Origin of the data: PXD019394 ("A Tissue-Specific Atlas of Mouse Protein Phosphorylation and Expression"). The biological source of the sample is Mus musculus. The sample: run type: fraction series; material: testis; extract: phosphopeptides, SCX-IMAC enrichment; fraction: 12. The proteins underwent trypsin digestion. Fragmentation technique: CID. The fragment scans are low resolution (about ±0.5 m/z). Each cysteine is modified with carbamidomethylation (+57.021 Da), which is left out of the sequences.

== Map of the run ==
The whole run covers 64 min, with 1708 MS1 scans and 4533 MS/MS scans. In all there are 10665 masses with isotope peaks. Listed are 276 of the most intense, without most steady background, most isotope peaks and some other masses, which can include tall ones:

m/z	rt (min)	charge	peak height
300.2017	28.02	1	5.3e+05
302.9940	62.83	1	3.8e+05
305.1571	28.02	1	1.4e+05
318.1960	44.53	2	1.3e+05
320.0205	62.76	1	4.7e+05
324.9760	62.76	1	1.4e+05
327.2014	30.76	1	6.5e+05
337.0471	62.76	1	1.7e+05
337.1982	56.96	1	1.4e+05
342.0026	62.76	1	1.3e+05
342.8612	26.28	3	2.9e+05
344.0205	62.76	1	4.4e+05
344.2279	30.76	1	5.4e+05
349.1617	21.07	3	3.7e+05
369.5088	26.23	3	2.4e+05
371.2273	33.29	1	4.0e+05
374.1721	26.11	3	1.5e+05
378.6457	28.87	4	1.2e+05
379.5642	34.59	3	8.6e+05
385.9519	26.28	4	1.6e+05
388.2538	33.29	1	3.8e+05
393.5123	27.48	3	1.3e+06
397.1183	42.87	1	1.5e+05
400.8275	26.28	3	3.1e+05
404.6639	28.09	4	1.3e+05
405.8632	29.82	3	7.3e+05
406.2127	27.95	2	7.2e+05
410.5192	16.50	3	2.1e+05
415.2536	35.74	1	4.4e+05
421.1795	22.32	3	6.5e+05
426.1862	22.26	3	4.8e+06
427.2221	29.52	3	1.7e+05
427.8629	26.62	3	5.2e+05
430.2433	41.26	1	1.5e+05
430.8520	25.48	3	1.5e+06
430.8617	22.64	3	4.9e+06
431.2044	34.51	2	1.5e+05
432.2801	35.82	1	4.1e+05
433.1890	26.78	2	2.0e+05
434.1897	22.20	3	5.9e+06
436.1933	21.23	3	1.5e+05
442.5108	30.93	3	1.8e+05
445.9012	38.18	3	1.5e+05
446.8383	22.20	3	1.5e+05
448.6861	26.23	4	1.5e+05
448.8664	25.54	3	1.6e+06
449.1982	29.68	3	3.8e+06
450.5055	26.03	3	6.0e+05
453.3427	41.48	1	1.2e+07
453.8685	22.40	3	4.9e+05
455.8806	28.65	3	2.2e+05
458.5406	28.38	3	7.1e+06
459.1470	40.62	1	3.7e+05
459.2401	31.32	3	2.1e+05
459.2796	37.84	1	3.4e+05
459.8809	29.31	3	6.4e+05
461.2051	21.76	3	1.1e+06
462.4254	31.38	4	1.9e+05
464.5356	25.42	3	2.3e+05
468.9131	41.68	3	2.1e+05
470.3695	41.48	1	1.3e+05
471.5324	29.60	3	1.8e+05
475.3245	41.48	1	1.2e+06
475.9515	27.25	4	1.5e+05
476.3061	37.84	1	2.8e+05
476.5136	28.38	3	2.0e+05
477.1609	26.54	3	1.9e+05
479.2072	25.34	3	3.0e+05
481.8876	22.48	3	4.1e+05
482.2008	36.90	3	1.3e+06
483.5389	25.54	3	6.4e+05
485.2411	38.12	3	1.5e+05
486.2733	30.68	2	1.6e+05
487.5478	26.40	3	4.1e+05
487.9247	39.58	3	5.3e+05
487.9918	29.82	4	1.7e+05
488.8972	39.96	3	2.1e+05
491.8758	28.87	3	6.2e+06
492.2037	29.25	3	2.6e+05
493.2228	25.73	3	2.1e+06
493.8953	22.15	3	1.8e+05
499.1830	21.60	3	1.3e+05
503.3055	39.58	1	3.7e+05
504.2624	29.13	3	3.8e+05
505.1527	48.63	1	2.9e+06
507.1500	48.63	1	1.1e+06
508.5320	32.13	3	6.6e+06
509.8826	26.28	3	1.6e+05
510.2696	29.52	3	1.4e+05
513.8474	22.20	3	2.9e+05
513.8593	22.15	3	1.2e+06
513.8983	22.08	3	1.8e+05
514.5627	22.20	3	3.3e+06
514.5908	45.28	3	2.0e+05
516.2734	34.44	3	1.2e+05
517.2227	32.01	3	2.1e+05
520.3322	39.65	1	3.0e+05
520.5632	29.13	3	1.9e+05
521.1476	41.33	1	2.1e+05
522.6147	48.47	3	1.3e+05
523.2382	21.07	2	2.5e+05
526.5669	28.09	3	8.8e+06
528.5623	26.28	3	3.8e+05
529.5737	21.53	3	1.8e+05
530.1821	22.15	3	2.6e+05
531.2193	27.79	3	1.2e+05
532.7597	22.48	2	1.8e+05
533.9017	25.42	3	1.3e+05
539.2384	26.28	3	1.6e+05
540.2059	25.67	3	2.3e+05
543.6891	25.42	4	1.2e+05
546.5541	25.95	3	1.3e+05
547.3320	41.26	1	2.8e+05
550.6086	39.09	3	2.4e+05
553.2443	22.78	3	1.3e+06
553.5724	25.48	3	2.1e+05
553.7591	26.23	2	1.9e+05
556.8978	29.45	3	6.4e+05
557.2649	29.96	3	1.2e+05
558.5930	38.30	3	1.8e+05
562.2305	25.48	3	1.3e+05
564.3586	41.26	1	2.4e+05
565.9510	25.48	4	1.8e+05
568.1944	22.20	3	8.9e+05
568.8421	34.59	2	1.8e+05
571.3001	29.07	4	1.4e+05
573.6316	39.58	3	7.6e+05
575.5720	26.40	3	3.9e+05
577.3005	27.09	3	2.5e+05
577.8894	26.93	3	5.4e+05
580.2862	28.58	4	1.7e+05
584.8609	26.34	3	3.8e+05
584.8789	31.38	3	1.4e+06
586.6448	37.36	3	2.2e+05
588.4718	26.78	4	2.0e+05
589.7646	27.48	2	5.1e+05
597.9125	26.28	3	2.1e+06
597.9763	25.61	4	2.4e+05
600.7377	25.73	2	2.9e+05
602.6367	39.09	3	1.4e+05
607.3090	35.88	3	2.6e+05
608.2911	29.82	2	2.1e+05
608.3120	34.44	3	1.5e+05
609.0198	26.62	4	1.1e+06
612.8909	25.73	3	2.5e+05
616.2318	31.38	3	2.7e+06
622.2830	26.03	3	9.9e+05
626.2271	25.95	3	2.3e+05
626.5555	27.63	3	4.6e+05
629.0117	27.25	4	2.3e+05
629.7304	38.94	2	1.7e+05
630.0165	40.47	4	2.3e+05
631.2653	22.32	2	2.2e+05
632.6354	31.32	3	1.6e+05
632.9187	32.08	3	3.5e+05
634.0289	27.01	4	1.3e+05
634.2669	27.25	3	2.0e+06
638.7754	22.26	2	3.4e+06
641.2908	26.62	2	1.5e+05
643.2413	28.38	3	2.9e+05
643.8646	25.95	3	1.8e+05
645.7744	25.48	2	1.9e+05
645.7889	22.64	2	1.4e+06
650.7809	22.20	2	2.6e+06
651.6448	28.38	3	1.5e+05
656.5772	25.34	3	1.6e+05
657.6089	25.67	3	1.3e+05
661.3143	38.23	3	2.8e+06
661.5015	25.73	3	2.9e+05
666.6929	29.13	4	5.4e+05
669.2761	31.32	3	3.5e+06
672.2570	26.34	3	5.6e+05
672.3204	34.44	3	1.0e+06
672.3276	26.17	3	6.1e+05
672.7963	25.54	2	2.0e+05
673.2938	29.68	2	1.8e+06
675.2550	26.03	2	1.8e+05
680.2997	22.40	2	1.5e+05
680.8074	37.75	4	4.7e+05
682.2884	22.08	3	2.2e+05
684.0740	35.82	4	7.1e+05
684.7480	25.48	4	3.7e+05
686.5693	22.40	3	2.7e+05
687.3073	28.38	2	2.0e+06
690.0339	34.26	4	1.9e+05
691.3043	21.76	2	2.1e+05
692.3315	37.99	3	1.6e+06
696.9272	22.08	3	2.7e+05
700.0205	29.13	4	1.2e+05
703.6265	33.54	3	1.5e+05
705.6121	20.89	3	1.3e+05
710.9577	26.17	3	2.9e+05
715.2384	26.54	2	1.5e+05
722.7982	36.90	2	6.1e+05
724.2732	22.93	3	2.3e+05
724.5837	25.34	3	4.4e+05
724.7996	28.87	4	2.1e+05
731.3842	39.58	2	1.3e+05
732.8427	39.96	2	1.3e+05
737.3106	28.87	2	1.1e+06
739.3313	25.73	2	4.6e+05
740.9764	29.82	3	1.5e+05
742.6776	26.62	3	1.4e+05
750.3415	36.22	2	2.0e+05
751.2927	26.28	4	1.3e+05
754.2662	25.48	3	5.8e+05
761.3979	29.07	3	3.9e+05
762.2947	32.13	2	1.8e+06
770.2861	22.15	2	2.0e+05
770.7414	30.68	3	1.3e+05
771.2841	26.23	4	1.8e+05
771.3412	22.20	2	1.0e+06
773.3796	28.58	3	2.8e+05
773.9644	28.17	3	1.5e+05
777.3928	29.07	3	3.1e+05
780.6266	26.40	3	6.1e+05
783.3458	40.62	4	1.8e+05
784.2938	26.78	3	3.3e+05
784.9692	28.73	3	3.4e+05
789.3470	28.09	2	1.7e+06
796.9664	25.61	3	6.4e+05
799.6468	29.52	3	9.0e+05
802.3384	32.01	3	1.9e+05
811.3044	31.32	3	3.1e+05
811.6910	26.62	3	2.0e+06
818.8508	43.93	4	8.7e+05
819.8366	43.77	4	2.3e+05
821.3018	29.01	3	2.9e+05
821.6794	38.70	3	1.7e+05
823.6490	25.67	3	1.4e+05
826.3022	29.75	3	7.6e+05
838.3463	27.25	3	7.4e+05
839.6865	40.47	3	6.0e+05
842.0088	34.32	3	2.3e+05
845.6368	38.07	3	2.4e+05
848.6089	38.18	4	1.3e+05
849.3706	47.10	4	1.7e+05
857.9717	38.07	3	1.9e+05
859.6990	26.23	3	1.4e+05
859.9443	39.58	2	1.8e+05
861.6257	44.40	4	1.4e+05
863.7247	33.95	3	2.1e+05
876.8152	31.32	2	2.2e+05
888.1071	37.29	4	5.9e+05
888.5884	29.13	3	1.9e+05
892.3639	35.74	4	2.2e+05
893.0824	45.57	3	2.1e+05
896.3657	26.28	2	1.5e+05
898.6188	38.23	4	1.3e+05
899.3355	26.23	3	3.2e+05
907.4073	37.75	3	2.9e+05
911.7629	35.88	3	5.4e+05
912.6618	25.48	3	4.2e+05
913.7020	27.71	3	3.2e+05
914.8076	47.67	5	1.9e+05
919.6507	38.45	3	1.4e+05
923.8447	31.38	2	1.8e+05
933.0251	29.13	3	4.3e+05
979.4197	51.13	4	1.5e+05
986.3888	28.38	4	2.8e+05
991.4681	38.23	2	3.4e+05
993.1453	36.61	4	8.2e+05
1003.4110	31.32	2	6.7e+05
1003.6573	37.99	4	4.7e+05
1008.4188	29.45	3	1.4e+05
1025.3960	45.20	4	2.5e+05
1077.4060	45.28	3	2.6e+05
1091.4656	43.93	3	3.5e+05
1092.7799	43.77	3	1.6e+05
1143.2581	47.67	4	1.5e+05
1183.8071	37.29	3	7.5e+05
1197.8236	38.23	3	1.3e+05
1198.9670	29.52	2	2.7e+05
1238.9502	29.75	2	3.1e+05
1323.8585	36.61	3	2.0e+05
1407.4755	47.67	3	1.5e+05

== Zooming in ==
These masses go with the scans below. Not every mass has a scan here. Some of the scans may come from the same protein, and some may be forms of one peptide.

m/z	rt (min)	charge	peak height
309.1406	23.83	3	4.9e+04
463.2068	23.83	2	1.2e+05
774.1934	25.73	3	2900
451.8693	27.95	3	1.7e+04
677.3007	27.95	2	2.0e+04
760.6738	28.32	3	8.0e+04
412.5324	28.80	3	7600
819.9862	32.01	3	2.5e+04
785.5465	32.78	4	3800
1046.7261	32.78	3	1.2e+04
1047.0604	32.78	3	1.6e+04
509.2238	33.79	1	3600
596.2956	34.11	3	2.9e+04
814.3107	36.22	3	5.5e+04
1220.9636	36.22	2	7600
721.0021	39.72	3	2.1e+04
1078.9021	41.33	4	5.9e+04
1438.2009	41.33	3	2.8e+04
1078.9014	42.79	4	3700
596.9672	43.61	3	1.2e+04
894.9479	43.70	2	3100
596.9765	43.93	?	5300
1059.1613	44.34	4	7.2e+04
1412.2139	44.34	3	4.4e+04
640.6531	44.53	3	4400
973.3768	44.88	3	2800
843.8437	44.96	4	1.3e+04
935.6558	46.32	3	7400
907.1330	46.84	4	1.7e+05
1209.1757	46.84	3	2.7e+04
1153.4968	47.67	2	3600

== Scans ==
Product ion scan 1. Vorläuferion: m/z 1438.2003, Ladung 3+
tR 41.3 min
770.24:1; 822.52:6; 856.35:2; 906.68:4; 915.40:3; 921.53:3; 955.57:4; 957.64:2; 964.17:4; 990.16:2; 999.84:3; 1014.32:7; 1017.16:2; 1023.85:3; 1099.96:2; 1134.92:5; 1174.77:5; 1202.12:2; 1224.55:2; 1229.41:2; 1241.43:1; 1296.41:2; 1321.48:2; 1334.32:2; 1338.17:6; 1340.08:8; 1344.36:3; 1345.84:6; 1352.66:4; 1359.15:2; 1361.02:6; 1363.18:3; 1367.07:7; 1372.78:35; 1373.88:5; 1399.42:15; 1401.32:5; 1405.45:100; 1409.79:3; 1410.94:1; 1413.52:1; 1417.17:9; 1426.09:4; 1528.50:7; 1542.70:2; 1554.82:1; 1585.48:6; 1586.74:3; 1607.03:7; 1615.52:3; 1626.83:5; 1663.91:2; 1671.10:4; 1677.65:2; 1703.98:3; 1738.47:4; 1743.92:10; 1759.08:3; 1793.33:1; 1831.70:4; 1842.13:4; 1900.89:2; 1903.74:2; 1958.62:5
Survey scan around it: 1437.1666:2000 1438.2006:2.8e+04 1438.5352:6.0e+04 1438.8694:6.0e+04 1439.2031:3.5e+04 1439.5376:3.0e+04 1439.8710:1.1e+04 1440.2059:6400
Peaks accounted for: y30 2+ at 1842.13, b8 at 856.35, b16 at 1831.70, b26 2+ at 1542.70, b30 2+ at 1743.92, y12-H3PO4 at 1413.52, y13-H3PO4 at 1528.50, y16-H3PO4 2+ at 915.40, y17-H3PO4 at 1958.62, y27-H3PO4 2+ at 1615.52, b17-H3PO4 at 1900.89, b21-H3PO4 2+ at 1202.12, b24-H3PO4 2+ at 1352.66, b31-H3PO4 2+ at 1759.08, p-H3PO4 3+ at 1405.45
Peptide call: MAGQEIPEEGREVEEFS(ph)EEEDADDS(ph)DDSEAEKQS(ph)QK (prob. 0.50) or MAGQEIPEEGREVEEFS(ph)EEEDADDSDDS(ph)EAEKQS(ph)QK (prob. 0.15) or MAGQEIPEEGREVEEFS(ph)EEEDADDS(ph)DDS(ph)EAEKQSQK (prob. 0.15) or other (prob. 0.20)
Protein: WW domain-binding protein 11 (Wbp11, Q923D5)

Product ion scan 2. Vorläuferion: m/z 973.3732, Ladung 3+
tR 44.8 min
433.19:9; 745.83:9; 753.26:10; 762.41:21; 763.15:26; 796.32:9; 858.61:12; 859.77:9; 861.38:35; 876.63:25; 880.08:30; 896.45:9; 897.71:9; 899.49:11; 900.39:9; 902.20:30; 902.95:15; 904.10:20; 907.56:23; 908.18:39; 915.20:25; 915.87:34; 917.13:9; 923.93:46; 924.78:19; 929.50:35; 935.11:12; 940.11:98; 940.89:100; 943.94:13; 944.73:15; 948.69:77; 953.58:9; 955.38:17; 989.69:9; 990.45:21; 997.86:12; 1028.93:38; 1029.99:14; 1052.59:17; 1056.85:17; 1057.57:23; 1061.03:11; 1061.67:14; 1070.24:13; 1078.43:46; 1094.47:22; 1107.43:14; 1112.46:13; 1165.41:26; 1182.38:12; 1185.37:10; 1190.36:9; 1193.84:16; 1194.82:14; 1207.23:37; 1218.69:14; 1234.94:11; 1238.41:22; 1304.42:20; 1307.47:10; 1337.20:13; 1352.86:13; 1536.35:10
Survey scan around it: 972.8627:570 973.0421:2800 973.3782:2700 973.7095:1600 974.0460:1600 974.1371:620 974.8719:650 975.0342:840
Peaks accounted for: y3 +EER at 433.19, y6 +EEA at 762.41, y7 +V at 861.38, y8 +E at 990.45, y9 +A at 1061.67, y10 +E at 1190.36, y16 2+ at 997.86, b8 at 1052.59, b9 +L at 1165.41, b16 2+ at 1028.93, b17 2+ +V at 1078.43, b19 2+ +EE at 1207.23, b21 2+ +AE at 1307.47, b14-H3PO4 2+ at 880.08, b15-H2O 2+ at 955.38, y11 or a10 at 1304.42, p-H3PO4 3+ at 940.11
Peptide call: RMYLEDDELS(ph)NS(ph)NEAEVEEAEER picked at isotope +1 (prob. 0.98)
Protein: Synaptonemal complex protein 2 (Sycp2, Q9CUU3)

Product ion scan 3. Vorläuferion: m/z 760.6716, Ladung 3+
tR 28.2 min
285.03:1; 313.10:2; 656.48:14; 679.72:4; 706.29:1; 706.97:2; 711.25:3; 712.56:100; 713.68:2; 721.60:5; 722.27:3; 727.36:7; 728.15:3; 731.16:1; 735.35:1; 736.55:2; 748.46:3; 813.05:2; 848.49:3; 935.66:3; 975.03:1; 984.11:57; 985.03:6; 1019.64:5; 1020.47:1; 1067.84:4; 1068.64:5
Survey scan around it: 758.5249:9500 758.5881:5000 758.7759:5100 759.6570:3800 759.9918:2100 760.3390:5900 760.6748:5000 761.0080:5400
Peaks accounted for: y19 2+ at 984.11, y19 3+ at 656.48, y21 2+ +PA at 1067.84, y21 3+ at 712.56, b4 at 313.10
Peptide call: GSPAPSSASSSASDLSRS(ph)PAHSR picked at isotope +1 (prob. 0.45) or GSPAPSSASSSASDLSRSPAHS(ph)R picked at isotope +1 (prob. 0.15) or GSPAPSSASSSASDLS(ph)RSPAHSR picked at isotope +1 (prob. 0.10) or GSPAPSSASSSAS(ph)DLSRSPAHSR picked at isotope +1 (prob. 0.10) or other (prob. 0.20)
Protein: COP9 signalosome complex subunit 1 (Gps1, G3UXW9), if the peptide is right

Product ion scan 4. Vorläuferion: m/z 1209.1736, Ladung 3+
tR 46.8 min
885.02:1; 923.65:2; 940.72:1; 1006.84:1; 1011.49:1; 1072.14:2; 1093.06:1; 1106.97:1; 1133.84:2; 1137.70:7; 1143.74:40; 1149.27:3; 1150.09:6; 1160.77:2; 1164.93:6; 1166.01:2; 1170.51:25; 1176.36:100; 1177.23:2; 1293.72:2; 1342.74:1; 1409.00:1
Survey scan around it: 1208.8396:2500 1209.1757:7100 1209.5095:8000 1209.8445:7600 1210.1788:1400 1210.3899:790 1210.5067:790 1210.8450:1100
Peaks accounted for: none
Peptide call: no peptide assigned

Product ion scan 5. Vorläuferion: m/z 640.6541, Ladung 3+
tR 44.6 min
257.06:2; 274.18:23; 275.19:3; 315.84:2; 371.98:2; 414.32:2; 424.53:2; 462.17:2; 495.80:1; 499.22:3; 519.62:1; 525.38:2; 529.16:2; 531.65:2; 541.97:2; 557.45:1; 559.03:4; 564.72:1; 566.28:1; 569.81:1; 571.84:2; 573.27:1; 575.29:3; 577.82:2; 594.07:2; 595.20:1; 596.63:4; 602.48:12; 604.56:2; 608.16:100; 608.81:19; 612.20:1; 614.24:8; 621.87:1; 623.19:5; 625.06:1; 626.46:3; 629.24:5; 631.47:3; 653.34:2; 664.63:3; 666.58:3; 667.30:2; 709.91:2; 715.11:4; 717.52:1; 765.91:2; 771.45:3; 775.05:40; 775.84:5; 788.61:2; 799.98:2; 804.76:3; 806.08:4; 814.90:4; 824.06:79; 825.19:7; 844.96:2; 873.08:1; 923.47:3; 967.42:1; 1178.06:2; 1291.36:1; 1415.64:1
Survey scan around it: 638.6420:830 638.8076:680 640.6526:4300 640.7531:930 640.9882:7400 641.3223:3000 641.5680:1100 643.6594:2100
Peaks accounted for: y2 +VR at 274.18, y5 2+ +KLD at 315.84, y8 2+ +S(ph)SL at 499.22, y11 2+ +SKD at 664.63, y12 2+ +T at 715.11, y13 2+ +L at 771.45, b9 at 923.47, b15 2+ at 824.06, y10-H3PO4 2+ at 571.84, b6-H2O at 575.29, b12-H3PO4 2+ at 596.63, b15-H3PO4 2+ at 775.05, b15-H2O 2+ at 814.90, p-H3PO4 3+ at 608.16
Peptide call: GSSFLTSKDS(ph)SLKLDVR (prob. 0.50) or GSSFLTSKDSS(ph)LKLDVR (prob. 0.45)
Protein: DmX-like protein 1 (Dmxl1, Q6PNC0)

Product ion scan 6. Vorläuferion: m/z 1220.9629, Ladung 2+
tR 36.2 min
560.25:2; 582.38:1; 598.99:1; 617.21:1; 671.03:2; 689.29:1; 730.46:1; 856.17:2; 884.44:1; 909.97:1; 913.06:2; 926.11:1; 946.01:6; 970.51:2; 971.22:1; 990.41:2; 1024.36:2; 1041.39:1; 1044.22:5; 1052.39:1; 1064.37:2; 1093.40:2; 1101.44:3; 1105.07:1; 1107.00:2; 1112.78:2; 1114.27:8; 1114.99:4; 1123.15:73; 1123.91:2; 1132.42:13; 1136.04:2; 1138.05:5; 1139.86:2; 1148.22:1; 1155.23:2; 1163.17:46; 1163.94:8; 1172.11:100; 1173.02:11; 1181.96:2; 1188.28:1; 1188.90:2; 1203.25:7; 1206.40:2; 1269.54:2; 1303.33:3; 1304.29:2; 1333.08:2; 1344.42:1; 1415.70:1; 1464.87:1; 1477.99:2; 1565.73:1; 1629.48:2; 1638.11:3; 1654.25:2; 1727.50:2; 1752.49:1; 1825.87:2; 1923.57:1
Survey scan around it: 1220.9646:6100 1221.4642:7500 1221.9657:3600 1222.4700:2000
Peaks accounted for: y8 at 1138.05, y13 2+ at 856.17, y15 2+ +DI at 970.51, y16 2+ +F at 1044.22, y17 2+ +D at 1101.44, b8 at 946.01, b11 +QND at 1303.33, y5-H2O at 671.03, y9-H3PO4 at 1155.23, b14-H3PO4 at 1654.25, p-H3PO4 2+ at 1172.11, b11 isotope at 1304.29
Peptide call: (pyro)-QKDFDISEQNDS(ph)S(ph)DEEKQR (prob. 0.90) or (pyro)-QKDFDIS(ph)EQNDSS(ph)DEEKQR (prob. 0.05)
Protein: DnaJ homolog subfamily C member 1 (Dnajc1, Q61712)

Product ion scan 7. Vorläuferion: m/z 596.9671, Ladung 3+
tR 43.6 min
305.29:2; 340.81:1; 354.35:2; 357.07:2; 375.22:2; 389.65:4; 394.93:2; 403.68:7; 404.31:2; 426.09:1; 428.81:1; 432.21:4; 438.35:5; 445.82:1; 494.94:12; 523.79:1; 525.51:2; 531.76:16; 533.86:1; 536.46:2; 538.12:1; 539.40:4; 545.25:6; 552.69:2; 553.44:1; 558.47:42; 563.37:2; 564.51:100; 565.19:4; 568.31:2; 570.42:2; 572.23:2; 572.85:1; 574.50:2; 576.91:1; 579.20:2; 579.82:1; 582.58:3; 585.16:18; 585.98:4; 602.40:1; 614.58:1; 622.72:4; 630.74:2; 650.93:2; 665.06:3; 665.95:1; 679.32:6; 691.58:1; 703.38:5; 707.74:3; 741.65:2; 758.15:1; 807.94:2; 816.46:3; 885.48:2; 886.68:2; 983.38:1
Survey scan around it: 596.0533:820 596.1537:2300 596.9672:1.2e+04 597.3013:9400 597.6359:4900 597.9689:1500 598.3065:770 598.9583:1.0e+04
Peaks accounted for: y4 at 432.21, y7 +TGL at 703.38, y8 +L at 816.46, b6 2+ at 403.68, b10 2+ at 622.72, b12 2+ +LG at 707.74, y9-H3PO4 at 885.48, b7-H3PO4 2+ at 438.35, b8-H3PO4 2+ at 494.94, b9-H2O 2+ or y6-NH3 at 585.16, p-H3PO4 3+ at 564.51
Peptide call: RRLS(ph)NVS(ph)LTGLGTVR (prob. 0.98)
Protein: Serine/threonine-protein kinase D1 (Prkd1, Q62101)

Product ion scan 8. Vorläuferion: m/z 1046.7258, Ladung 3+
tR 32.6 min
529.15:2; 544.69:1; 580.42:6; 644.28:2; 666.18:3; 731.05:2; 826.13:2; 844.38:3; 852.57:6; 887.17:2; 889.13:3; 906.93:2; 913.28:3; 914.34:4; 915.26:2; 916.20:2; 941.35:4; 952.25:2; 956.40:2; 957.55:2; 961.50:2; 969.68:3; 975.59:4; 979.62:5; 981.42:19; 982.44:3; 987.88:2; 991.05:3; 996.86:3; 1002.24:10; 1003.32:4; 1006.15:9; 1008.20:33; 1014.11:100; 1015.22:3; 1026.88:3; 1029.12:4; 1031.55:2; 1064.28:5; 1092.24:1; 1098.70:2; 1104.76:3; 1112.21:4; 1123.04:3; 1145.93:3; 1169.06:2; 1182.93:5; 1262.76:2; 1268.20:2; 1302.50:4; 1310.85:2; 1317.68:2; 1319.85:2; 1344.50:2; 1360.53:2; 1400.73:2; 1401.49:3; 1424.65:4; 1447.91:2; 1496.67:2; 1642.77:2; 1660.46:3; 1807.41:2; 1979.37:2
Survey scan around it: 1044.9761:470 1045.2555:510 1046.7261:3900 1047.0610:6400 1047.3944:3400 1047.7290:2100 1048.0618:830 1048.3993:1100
Peaks accounted for: y8 at 914.34, y15 at 1807.41, y22 2+ at 1319.85, b10 2+ at 580.42, b13 2+ +TAE at 731.05, b22 2+ at 1302.50, b24 2+ +DE at 1424.65, y14-H2O at 1660.46, y17-H3PO4 2+ at 941.35, y17-H2O 2+ at 981.42, b18-H3PO4 2+ at 1006.15, b19-H3PO4 2+ at 1064.28, b26-H3PO4 2+ at 1447.91, p-H3PO4 3+ at 1014.11, y8 isotope at 915.26
Peptide call: ANEGKKETWDTAEEDS(ph)GT(ph)DSEYDESGK (prob. 0.60) or ANEGKKETWDTAEEDS(ph)GTDS(ph)EYDESGK (prob. 0.15) or other (prob. 0.25)
Protein: Ubiquitin carboxyl-terminal hydrolase 47 (Usp47, Q8BY87), if the peptide is right

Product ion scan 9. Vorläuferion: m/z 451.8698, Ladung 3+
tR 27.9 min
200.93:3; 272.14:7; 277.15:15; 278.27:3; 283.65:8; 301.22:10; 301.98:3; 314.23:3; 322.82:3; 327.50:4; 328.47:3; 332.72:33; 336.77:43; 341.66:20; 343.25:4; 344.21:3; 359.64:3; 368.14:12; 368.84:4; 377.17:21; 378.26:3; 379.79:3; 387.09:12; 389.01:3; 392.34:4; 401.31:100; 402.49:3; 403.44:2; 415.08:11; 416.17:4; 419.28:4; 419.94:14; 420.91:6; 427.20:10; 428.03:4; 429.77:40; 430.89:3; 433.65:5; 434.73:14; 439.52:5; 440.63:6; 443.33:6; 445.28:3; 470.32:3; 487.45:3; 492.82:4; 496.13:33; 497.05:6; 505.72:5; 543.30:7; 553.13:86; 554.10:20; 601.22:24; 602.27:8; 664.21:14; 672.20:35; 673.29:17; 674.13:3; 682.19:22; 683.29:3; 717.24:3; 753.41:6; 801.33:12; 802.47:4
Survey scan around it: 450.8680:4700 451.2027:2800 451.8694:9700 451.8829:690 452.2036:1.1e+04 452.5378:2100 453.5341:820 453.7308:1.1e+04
Peaks accounted for: y2 +PR at 272.14, y4 +GS(ph) at 496.13, y5 +G at 553.13, y5 2+ at 277.15, y6 +E at 682.19, y6 2+ at 341.66, y7 2+ +A at 377.17, y9 2+ +AW at 505.72, b4 at 415.08, b5 +W at 601.22, b5 2+ at 301.22, b6 +A at 672.20, b6 2+ at 336.77, b7 +E at 801.33, b7 2+ at 401.31, b8 2+ +G at 429.77, y6-H2O at 664.21, y6-H2O 2+ at 332.72, y7-H2O 2+ at 368.14, b10-H3PO4 2+ at 492.82, b4 isotope at 416.17, y4 isotope at 497.05, y5 isotope at 554.10, b5 isotope at 602.27, b6 isotope at 673.29, y6 isotope at 683.29, b7 isotope at 802.47
Peptide call: KSQAWAEGGS(ph)PR (prob. 0.99)
Protein: Junction-mediating and -regulatory protein (Jmy, Q9QXM1)

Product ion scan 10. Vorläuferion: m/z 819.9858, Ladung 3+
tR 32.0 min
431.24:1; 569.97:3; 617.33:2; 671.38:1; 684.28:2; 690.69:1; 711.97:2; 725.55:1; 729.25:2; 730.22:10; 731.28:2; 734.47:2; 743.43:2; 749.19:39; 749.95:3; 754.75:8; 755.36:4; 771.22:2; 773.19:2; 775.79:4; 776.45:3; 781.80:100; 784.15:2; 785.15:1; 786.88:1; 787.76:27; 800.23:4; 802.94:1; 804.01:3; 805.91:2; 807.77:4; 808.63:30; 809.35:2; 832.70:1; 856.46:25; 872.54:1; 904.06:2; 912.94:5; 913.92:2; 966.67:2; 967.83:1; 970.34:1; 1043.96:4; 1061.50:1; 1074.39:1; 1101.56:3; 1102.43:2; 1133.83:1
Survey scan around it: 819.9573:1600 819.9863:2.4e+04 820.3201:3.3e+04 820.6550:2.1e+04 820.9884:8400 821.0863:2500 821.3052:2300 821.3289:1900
Compared with scan 6, the neutral mass is about 17.02 Da heavier. The peaks in common include scan 6's y13 2+, y16 2+ and y17 2+.
Peaks accounted for: y8 2+ at 569.97, y10 2+ +ND at 684.28, y13 2+ +SEQ at 856.46, y14 2+ +I at 912.94, y16 2+ +FD at 1043.96, y17 2+ +D at 1101.56, b5-NH3 at 617.33, b6-NH3 at 730.22, p-H3PO4 3+ at 787.76, b6-NH3 isotope at 731.28
Peptide call: QKDFDISEQNDS(ph)S(ph)DEEKQR (prob. 0.60) or QKDFDIS(ph)EQNDS(ph)SDEEKQR (prob. 0.20) or QKDFDIS(ph)EQNDSS(ph)DEEKQR (prob. 0.15)
Protein: DnaJ homolog subfamily C member 1 (Dnajc1, Q61712)

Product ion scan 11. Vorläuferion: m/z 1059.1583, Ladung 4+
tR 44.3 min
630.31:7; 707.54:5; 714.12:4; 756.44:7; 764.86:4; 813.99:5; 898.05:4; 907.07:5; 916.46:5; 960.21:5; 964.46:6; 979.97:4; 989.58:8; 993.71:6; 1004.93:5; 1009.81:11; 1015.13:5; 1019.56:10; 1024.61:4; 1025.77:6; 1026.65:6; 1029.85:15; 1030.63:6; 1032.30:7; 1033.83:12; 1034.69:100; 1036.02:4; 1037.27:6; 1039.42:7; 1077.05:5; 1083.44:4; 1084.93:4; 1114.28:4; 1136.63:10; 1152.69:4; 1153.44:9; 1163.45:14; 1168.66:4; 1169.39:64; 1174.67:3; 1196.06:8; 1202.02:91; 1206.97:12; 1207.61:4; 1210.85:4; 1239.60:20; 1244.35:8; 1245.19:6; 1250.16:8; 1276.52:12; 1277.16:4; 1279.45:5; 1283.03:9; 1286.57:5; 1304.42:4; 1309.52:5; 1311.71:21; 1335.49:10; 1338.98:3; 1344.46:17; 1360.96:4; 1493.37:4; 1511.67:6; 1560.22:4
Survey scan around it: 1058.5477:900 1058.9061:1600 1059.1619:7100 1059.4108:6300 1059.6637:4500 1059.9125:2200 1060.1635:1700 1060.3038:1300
Peaks accounted for: y11 at 1344.46, y31 3+ at 1239.60, b6 at 630.31, b20 2+ at 1153.44, b27 2+ at 1560.22, y13-H3PO4 2+ at 764.86, y31-H3PO4 3+ at 1206.97, y34-H3PO4 3+ at 1311.71, y35-H3PO4 3+ at 1335.49, y29 3+ or y30-H3PO4 3+ at 1169.39, p-H3PO4 4+ at 1034.69
Peptide call: MAGQEIPEEGREVEEFSEEEDADDS(ph)DDSEAEKQS(ph)QK picked at isotope +1 (prob. 0.35) or MAGQEIPEEGREVEEFSEEEDADDSDDS(ph)EAEKQS(ph)QK picked at isotope +1 (prob. 0.30) or MAGQEIPEEGREVEEFSEEEDADDS(ph)DDS(ph)EAEKQSQK picked at isotope +1 (prob. 0.20)
Protein: WW domain-binding protein 11 (Wbp11, Q923D5)

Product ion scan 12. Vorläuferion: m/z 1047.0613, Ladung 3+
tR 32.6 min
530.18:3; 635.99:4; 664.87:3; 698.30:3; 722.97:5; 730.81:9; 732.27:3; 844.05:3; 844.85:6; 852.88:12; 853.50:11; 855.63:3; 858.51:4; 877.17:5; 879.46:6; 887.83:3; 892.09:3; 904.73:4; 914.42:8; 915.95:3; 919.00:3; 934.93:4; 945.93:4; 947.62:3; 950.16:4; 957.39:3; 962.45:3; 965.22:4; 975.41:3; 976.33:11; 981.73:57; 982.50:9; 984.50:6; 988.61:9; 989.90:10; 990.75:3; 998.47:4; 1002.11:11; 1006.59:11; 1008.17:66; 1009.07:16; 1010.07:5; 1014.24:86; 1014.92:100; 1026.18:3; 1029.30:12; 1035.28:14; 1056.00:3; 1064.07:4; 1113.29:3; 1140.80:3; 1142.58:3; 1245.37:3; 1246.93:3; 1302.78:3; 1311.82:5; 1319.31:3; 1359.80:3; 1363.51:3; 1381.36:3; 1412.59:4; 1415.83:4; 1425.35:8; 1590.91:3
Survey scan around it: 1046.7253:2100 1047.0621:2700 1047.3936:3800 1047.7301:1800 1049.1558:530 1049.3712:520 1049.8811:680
Peaks accounted for: y6 at 698.30, y8 +SE at 914.42, y9 +D at 1029.30, y19 2+ at 1140.80, y24 2+ at 1412.59, b8 at 858.51, b13 2+ at 730.81, b15 2+ +ED at 852.88, y24-H3PO4 2+ at 1363.51, b17-H3PO4 2+ at 915.95, b18-H3PO4 2+ at 1006.59, b19-H3PO4 2+ at 1064.07, y17-H2O 2+ or y17-NH3 2+ at 981.73, p-H3PO4 3+ at 1014.24
Peptide call: ANEGKKETWDTAEEDS(ph)GT(ph)DSEYDESGK picked at isotope +1 (prob. 0.70) or ANEGKKETWDT(ph)AEEDS(ph)GTDSEYDESGK picked at isotope +1 (prob. 0.10) or ANEGKKETWDTAEEDS(ph)GTDS(ph)EYDESGK picked at isotope +1 (prob. 0.05) or other (prob. 0.15)
Protein: Ubiquitin carboxyl-terminal hydrolase 47 (Usp47, Q8BY87)

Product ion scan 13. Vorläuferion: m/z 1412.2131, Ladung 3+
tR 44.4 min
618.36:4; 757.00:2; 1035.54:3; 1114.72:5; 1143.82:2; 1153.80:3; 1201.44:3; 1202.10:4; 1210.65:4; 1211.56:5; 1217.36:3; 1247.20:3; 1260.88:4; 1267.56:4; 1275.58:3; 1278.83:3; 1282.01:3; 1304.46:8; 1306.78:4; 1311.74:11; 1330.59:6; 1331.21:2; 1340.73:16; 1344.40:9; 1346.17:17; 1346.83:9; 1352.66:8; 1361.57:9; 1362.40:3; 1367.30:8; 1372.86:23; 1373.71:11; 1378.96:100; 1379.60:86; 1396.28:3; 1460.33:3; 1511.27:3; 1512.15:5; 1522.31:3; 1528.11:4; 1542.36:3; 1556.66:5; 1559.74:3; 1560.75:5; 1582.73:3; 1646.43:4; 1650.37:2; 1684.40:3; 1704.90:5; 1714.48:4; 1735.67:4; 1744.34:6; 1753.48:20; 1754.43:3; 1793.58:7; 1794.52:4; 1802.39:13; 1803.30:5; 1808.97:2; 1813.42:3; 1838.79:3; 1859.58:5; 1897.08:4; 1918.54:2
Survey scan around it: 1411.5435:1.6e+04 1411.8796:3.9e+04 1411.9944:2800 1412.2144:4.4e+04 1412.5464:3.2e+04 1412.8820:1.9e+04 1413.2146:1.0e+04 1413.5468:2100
Peaks accounted for: y5 at 618.36, y20 2+ at 1201.44, y30 2+ at 1802.39, b23 2+ at 1304.46, b24 2+ +D at 1361.57, y29-H3PO4 2+ at 1704.90, y34-H3PO4 3+ at 1311.74, b25-H3PO4 2+ at 1396.28, b27-H3PO4 2+ at 1511.27, y11 or y34 3+ at 1344.40, y29 2+ or y30-H3PO4 2+ at 1753.48, p-H3PO4 3+ at 1378.96
Peptide call: MAGQEIPEEGREVEEFSEEEDADDS(ph)DDS(ph)EAEKQSQK picked at isotope +2 (prob. 0.35) or MAGQEIPEEGREVEEFSEEEDADDS(ph)DDSEAEKQS(ph)QK picked at isotope +2 (prob. 0.15) or MAGQEIPEEGREVEEFSEEEDADDSDDS(ph)EAEKQS(ph)QK picked at isotope +2 (prob. 0.15) or MAGQEIPEEGREVEEFS(ph)EEEDADDSDDS(ph)EAEKQSQK picked at isotope +2 (prob. 0.10) or other (prob. 0.25)
Protein: WW domain-binding protein 11 (Wbp11, Q923D5), if the peptide is right

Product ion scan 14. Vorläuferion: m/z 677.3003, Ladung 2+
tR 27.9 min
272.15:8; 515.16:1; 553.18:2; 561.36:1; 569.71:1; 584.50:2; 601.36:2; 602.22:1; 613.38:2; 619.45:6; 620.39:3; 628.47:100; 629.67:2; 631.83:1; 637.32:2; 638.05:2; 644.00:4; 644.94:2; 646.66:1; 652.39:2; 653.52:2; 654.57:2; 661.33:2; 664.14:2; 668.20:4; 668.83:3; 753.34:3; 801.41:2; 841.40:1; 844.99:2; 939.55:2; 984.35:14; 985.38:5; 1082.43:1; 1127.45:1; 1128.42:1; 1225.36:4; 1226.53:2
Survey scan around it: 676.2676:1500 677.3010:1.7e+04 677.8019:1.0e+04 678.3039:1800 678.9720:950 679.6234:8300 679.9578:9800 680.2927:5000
Peaks accounted for: y2 +PR at 272.15, y7 at 753.34, b7 at 801.41, b10 +GGS(ph) at 1082.43, y6-H2O at 664.14, y11-H3PO4 at 1127.45, b10-H3PO4 at 984.35, p-H3PO4 2+ at 628.47, p-H2O 2+ at 668.20, b10-H3PO4 isotope at 985.38, y11-H3PO4 isotope at 1128.42
Peptide call: KSQAWAEGGS(ph)PR (prob. 0.99)
Protein: Junction-mediating and -regulatory protein (Jmy, Q9QXM1)

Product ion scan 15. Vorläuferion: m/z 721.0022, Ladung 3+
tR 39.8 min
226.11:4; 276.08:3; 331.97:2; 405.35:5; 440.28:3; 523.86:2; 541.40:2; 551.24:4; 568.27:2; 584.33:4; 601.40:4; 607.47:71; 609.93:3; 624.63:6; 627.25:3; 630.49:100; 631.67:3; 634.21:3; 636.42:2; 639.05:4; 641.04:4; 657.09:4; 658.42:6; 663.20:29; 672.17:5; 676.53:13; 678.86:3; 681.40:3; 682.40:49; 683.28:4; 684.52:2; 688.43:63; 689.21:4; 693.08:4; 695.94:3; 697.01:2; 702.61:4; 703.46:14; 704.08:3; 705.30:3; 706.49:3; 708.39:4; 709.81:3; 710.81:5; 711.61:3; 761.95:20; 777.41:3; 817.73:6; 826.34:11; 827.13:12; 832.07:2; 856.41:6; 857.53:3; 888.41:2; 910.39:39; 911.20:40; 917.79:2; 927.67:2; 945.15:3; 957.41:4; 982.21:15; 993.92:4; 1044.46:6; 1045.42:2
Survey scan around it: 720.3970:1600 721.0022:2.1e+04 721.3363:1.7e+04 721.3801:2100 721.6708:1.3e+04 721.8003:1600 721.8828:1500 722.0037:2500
Peaks accounted for: y4 at 440.28, y5 +Q at 568.27, y10 2+ at 584.33, y11 2+ +L at 641.04, y13 2+ +LE at 761.95, y14 2+ +E at 826.34, y16 2+ +PA at 910.39, y16 3+ at 607.47, b12 2+ at 676.53, b18-H3PO4 3+ or y17-H3PO4 3+ at 630.49, y17 3+ or b18 3+ at 663.20, p-H3PO4 3+ at 688.43
Peptide call: SSS(ph)PAELELKDDLQQAHGR (prob. 0.65) or S(ph)SSPAELELKDDLQQAHGR (prob. 0.25) or SS(ph)SPAELELKDDLQQAHGR (prob. 0.10)
Protein: Ral GTPase-activating protein subunit alpha-2 (Ralgapa2, A3KGS3)

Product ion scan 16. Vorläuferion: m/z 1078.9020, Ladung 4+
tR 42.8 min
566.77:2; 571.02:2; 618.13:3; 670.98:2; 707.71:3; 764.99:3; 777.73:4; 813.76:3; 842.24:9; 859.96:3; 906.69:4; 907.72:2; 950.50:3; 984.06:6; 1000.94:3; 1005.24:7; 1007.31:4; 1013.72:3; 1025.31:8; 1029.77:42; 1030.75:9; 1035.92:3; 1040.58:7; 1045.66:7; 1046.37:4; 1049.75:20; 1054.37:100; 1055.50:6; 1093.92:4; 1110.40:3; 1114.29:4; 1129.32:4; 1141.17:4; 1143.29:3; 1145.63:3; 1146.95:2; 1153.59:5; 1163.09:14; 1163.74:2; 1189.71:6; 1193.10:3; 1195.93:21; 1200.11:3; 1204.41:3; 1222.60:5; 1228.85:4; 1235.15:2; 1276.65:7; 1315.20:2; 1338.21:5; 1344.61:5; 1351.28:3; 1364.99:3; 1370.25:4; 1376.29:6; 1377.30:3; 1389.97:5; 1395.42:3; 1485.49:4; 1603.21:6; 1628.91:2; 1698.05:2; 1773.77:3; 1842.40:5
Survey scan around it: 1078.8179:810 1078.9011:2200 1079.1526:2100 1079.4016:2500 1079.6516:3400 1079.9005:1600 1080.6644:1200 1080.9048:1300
Peaks accounted for: y11 at 1344.61, y21 2+ at 1315.20, y30 2+ at 1842.40, y13-H3PO4 2+ at 764.99, y30-H3PO4 3+ at 1195.93, p-H3PO4 4+ at 1054.37
Peptide call: MAGQEIPEEGREVEEFS(ph)EEEDADDS(ph)DDS(ph)EAEKQSQK (prob. 0.30) or MAGQEIPEEGREVEEFS(ph)EEEDADDS(ph)DDSEAEKQS(ph)QK (prob. 0.20) or MAGQEIPEEGREVEEFS(ph)EEEDADDSDDS(ph)EAEKQS(ph)QK (prob. 0.10) or other (prob. 0.40)
Protein: WW domain-binding protein 11 (Wbp11, Q923D5), if the peptide is right

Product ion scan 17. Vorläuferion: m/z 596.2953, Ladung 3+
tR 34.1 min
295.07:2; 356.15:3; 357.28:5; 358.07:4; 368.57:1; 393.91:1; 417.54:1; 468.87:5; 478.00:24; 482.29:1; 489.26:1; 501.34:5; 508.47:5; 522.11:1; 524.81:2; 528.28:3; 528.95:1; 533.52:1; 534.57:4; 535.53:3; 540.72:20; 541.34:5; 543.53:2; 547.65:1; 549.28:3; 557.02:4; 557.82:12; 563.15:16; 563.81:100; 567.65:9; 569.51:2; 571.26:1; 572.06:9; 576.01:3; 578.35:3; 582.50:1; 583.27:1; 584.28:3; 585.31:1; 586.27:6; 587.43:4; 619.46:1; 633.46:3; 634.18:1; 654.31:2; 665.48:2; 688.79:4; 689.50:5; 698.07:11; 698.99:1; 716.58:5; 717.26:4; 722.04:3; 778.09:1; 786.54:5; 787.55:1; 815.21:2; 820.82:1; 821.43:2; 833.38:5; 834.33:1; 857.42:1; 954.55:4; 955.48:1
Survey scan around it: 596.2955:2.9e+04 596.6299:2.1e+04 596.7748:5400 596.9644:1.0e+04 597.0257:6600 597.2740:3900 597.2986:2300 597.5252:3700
Peaks accounted for: y5 at 586.27, y7 +SL at 786.54, y9 +PA at 954.55, y9 2+ at 478.00, y10 2+ +T at 528.28, y12 2+ +PL at 633.46, y13 2+ +E at 698.07, y15 3+ +PK at 540.72, b7 at 833.38, b9 2+ +PA at 501.34, b3-H3PO4 at 295.07, p-H3PO4 3+ at 563.81, y7 isotope at 787.55, b7 isotope at 834.33, y9 isotope at 955.48
Peptide call: S(ph)PKEPLTPASLSSQHK (prob. 0.99)
Protein: Protein hinderin (Kiaa1328, Q6NZK5)

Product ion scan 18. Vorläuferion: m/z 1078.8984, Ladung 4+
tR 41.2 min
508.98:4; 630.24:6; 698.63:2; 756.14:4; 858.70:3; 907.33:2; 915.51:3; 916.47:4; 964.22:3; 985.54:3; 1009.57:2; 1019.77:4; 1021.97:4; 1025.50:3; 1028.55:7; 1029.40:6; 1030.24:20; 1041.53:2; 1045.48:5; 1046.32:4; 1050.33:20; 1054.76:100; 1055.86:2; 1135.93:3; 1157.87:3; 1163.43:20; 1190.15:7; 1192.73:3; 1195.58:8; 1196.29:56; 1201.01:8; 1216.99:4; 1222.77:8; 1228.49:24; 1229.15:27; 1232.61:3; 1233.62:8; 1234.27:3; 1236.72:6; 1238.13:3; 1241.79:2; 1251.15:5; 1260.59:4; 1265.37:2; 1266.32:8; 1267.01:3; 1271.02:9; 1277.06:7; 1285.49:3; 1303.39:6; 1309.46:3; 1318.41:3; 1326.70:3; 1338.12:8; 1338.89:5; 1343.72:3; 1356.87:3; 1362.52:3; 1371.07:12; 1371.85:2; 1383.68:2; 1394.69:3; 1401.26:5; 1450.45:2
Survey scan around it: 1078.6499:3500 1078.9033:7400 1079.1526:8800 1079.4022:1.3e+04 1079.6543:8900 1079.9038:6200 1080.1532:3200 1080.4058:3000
Peaks accounted for: none
Peptide call: unassigned

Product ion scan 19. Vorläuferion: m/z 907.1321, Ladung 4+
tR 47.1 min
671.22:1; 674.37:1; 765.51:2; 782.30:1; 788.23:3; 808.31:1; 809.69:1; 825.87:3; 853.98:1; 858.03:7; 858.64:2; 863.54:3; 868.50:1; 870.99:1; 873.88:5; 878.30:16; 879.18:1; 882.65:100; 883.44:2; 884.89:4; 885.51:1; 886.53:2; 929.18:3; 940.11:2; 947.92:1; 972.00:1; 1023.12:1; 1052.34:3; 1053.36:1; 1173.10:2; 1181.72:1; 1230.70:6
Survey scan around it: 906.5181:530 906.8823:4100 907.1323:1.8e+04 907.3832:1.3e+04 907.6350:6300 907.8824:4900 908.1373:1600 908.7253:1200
Peaks accounted for: y15 2+ at 884.89, y20 2+ at 1230.70, b8 at 1052.34, b14 2+ at 929.18, y20-H3PO4 3+ at 788.23, y21-H3PO4 3+ at 825.87, p-H3PO4 4+ at 882.65, b8 isotope at 1053.36
Peptide call: RMYLEDDELS(ph)NS(ph)NEAEVEEAEEREHLLSK picked at isotope +1 (prob. 0.45) or RMYLEDDELS(ph)NSNEAEVEEAEEREHLLS(ph)K picked at isotope +1 (prob. 0.20) or RMYLEDDELSNS(ph)NEAEVEEAEEREHLLS(ph)K picked at isotope +1 (prob. 0.15) or other (prob. 0.20)
Protein: Synaptonemal complex protein 2 (Sycp2, Q9CUU3), if the peptide is right

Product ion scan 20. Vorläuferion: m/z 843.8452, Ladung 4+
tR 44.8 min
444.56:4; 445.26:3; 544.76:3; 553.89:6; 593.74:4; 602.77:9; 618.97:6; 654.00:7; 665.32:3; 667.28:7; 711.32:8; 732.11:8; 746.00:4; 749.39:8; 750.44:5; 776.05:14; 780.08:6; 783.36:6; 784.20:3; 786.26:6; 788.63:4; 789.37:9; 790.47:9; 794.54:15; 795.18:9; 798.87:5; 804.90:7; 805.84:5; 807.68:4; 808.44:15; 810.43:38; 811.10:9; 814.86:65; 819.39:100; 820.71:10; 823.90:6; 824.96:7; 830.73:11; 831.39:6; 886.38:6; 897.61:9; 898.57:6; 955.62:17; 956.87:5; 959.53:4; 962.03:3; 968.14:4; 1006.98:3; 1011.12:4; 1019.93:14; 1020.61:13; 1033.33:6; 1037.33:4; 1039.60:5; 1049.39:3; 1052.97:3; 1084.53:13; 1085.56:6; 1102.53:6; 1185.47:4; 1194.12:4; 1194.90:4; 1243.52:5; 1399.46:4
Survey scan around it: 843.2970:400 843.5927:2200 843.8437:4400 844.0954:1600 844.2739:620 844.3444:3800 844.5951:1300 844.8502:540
Peaks accounted for: y7 at 749.39, y8 +H at 886.38, y14 2+ at 776.05, y17 2+ +DDE at 955.62, y18 2+ +E at 1019.93, y19 2+ +E at 1084.53, b10 2+ at 602.77, b12 2+ +EE at 732.11, b13 2+ +D at 789.37, b21 2+ at 1243.52, b10-H3PO4 2+ at 553.89, p-H3PO4 4+ at 819.39
Peptide call: KKS(ph)GPTS(ph)DNEEEDDEEDGSYLHPSLFASK picked at isotope +1 (prob. 0.50) or KKSGPT(ph)S(ph)DNEEEDDEEDGSYLHPSLFASK picked at isotope +1 (prob. 0.20) or KKS(ph)GPT(ph)SDNEEEDDEEDGSYLHPSLFASK picked at isotope +1 (prob. 0.20)
Protein: Splicing factor, suppressor of white-apricot homolog (Sfswap, Q3USH5)

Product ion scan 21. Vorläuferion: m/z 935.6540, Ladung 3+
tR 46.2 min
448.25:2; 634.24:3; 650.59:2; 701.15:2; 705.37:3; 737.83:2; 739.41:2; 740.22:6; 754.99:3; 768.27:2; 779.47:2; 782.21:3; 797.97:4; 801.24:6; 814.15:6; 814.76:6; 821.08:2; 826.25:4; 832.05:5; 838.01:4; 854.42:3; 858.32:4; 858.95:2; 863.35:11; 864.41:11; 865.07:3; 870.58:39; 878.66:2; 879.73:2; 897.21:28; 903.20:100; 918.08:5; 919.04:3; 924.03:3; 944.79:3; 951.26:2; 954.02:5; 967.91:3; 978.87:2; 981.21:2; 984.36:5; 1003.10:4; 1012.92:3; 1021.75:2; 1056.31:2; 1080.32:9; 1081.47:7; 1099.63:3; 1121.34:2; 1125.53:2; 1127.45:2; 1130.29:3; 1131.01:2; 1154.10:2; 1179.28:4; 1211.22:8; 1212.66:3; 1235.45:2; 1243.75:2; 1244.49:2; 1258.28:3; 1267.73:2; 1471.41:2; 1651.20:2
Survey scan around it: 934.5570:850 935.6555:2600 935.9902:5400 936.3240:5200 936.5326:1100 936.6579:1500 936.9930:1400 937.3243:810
Peaks accounted for: y6 at 634.24, y7 +S(ph) at 801.24, y10 +S(ph)DA at 1154.10, y15 2+ at 863.35, y17 2+ +LE at 984.36, b7 at 838.01, b8 +L at 951.26, b9 +E at 1080.32, b14 2+ at 826.25, b20 2+ at 1179.28, b21 2+ +E at 1243.75, y10-H3PO4 at 1056.31, y15-H3PO4 2+ at 814.15, y16-H3PO4 2+ at 878.66, b16-H3PO4 2+ at 918.08, b17-H3PO4 2+ at 954.02, b20-H3PO4 2+ at 1130.29, p-H3PO4 3+ at 903.20, b9 isotope at 1081.47
Peptide call: IHDLEDDLEMS(ph)SDAS(ph)DAS(ph)GEEGSR (prob. 0.60) or IHDLEDDLEMSS(ph)DAS(ph)DAS(ph)GEEGSR (prob. 0.30) or IHDLEDDLEMS(ph)S(ph)DASDAS(ph)GEEGSR (prob. 0.05)
Protein: General transcription factor IIF subunit 1 (Gtf2f1, Q3THK3)

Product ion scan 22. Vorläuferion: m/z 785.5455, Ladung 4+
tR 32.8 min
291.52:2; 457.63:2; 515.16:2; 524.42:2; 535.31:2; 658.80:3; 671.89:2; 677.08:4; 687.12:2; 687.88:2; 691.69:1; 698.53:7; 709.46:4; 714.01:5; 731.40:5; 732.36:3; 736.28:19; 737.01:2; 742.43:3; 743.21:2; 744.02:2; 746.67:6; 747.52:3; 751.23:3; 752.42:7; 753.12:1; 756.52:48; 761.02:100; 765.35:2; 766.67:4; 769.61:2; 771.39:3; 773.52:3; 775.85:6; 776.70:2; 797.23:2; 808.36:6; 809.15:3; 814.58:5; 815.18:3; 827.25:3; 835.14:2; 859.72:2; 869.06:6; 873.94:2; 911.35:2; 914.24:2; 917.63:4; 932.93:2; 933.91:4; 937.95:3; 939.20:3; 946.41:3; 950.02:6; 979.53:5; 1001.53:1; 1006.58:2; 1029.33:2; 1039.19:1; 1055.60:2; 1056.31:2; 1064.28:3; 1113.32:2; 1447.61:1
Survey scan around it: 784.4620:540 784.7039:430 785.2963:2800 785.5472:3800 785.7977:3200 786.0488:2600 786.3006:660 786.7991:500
Peaks accounted for: y5 at 535.31, y7 +EY at 827.25, y9 +DS at 1029.33, b18-H3PO4 2+ at 1006.58, b19-H3PO4 2+ at 1064.28, b19-H2O 3+ at 736.28, p-H3PO4 4+ at 761.02
Peptide call: ANEGKKET(ph)WDTAEEDS(ph)GTDSEYDESGK picked at isotope +1 (prob. 0.35) or ANEGKKETWDT(ph)AEEDS(ph)GTDSEYDESGK picked at isotope +1 (prob. 0.25) or ANEGKKET(ph)WDT(ph)AEEDSGTDSEYDESGK picked at isotope +1 (prob. 0.15) or other (prob. 0.25)
Protein: Ubiquitin carboxyl-terminal hydrolase 47 (Usp47, Q8BY87), if the peptide is right

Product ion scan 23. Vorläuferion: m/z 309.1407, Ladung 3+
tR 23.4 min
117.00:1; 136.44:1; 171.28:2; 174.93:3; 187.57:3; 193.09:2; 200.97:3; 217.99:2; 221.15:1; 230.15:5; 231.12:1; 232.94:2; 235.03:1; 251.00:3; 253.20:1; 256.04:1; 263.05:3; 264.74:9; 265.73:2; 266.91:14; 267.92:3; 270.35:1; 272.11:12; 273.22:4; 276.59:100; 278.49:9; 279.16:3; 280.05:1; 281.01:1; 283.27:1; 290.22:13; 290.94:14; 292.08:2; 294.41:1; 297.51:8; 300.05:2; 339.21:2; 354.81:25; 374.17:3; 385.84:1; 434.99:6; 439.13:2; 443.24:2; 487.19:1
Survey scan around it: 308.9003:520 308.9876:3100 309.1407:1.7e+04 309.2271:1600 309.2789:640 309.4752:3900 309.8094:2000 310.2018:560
Peaks accounted for: y2 +PR at 272.11, y3 +S(ph) at 439.13, y5 2+ +RL at 354.81, y6 3+ +C at 290.22, b3 +GCR at 374.17, b3 2+ at 187.57, b5-H3PO4 2+ at 278.49
Peptide call: GCRLS(ph)PR (prob. 0.99)
Protein: CTP synthase 1 (Ctps1, P70698)

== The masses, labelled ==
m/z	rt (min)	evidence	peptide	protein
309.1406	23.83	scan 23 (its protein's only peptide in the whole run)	GCRLS(ph)PR	Ctps1 (rests on one peptide)
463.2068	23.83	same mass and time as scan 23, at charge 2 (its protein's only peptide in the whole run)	GCRLS(ph)PR	Ctps1 (rests on one peptide)
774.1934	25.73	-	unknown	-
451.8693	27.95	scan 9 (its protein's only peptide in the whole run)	KSQAWAEGGS(ph)PR	Jmy (rests on one peptide)
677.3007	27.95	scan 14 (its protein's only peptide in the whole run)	KSQAWAEGGS(ph)PR	Jmy (rests on one peptide)
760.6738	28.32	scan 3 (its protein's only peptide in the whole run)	GSPAPSSASSSASDLSRS(ph)PAHSR picked at isotope +1 (only a guess)	Gps1, if the peptide is right (rests on one peptide)
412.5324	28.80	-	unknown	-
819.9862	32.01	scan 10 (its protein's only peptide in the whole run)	QKDFDISEQNDS(ph)S(ph)DEEKQR (site uncertain)	Dnajc1 (rests on one peptide)
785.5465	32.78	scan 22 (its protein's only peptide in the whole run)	ANEGKKET(ph)WDTAEEDS(ph)GTDSEYDESGK picked at isotope +1 (only a guess)	Usp47, if the peptide is right (rests on one peptide)
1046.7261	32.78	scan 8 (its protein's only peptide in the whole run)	ANEGKKETWDTAEEDS(ph)GT(ph)DSEYDESGK (uncertain)	Usp47, if the peptide is right (rests on one peptide)
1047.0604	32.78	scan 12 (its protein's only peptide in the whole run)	ANEGKKETWDTAEEDS(ph)GT(ph)DSEYDESGK picked at isotope +1 (site uncertain)	Usp47 (rests on one peptide)
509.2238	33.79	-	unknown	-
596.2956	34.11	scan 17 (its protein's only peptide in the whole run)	S(ph)PKEPLTPASLSSQHK	Kiaa1328 (rests on one peptide)
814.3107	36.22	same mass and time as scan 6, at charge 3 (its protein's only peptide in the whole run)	(pyro)-QKDFDISEQNDS(ph)S(ph)DEEKQR (site uncertain)	Dnajc1 (rests on one peptide)
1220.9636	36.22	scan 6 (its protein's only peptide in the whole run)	(pyro)-QKDFDISEQNDS(ph)S(ph)DEEKQR (site uncertain)	Dnajc1 (rests on one peptide)
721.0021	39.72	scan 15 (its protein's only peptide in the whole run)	SSS(ph)PAELELKDDLQQAHGR (site uncertain)	Ralgapa2 (rests on one peptide)
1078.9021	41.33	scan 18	unknown	-
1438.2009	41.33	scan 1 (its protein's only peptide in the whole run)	MAGQEIPEEGREVEEFS(ph)EEEDADDS(ph)DDSEAEKQS(ph)QK (site uncertain)	Wbp11 (rests on one peptide)
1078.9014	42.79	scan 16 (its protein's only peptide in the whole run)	MAGQEIPEEGREVEEFS(ph)EEEDADDS(ph)DDS(ph)EAEKQSQK (only a guess)	Wbp11, if the peptide is right (rests on one peptide)
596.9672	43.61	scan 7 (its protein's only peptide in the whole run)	RRLS(ph)NVS(ph)LTGLGTVR	Prkd1 (rests on one peptide)
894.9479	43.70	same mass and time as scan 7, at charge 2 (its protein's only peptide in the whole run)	RRLS(ph)NVS(ph)LTGLGTVR	Prkd1 (rests on one peptide)
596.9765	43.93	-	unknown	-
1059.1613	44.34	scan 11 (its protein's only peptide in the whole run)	MAGQEIPEEGREVEEFSEEEDADDS(ph)DDSEAEKQS(ph)QK picked at isotope +1 (site uncertain)	Wbp11 (rests on one peptide)
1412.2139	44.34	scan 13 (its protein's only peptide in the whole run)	MAGQEIPEEGREVEEFSEEEDADDS(ph)DDS(ph)EAEKQSQK picked at isotope +2 (only a guess)	Wbp11, if the peptide is right (rests on one peptide)
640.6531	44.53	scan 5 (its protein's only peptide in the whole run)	GSSFLTSKDS(ph)SLKLDVR (site uncertain)	Dmxl1 (rests on one peptide)
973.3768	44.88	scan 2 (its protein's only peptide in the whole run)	RMYLEDDELS(ph)NS(ph)NEAEVEEAEER picked at isotope +1	Sycp2 (rests on one peptide)
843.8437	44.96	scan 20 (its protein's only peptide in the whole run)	KKS(ph)GPTS(ph)DNEEEDDEEDGSYLHPSLFASK picked at isotope +1 (site uncertain)	Sfswap (rests on one peptide)
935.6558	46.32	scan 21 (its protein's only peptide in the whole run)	IHDLEDDLEMS(ph)SDAS(ph)DAS(ph)GEEGSR (site uncertain)	Gtf2f1 (rests on one peptide)
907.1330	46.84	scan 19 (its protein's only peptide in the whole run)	RMYLEDDELS(ph)NS(ph)NEAEVEEAEEREHLLSK picked at isotope +1 (only a guess)	Sycp2, if the peptide is right (rests on one peptide)
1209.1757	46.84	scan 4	unknown	-
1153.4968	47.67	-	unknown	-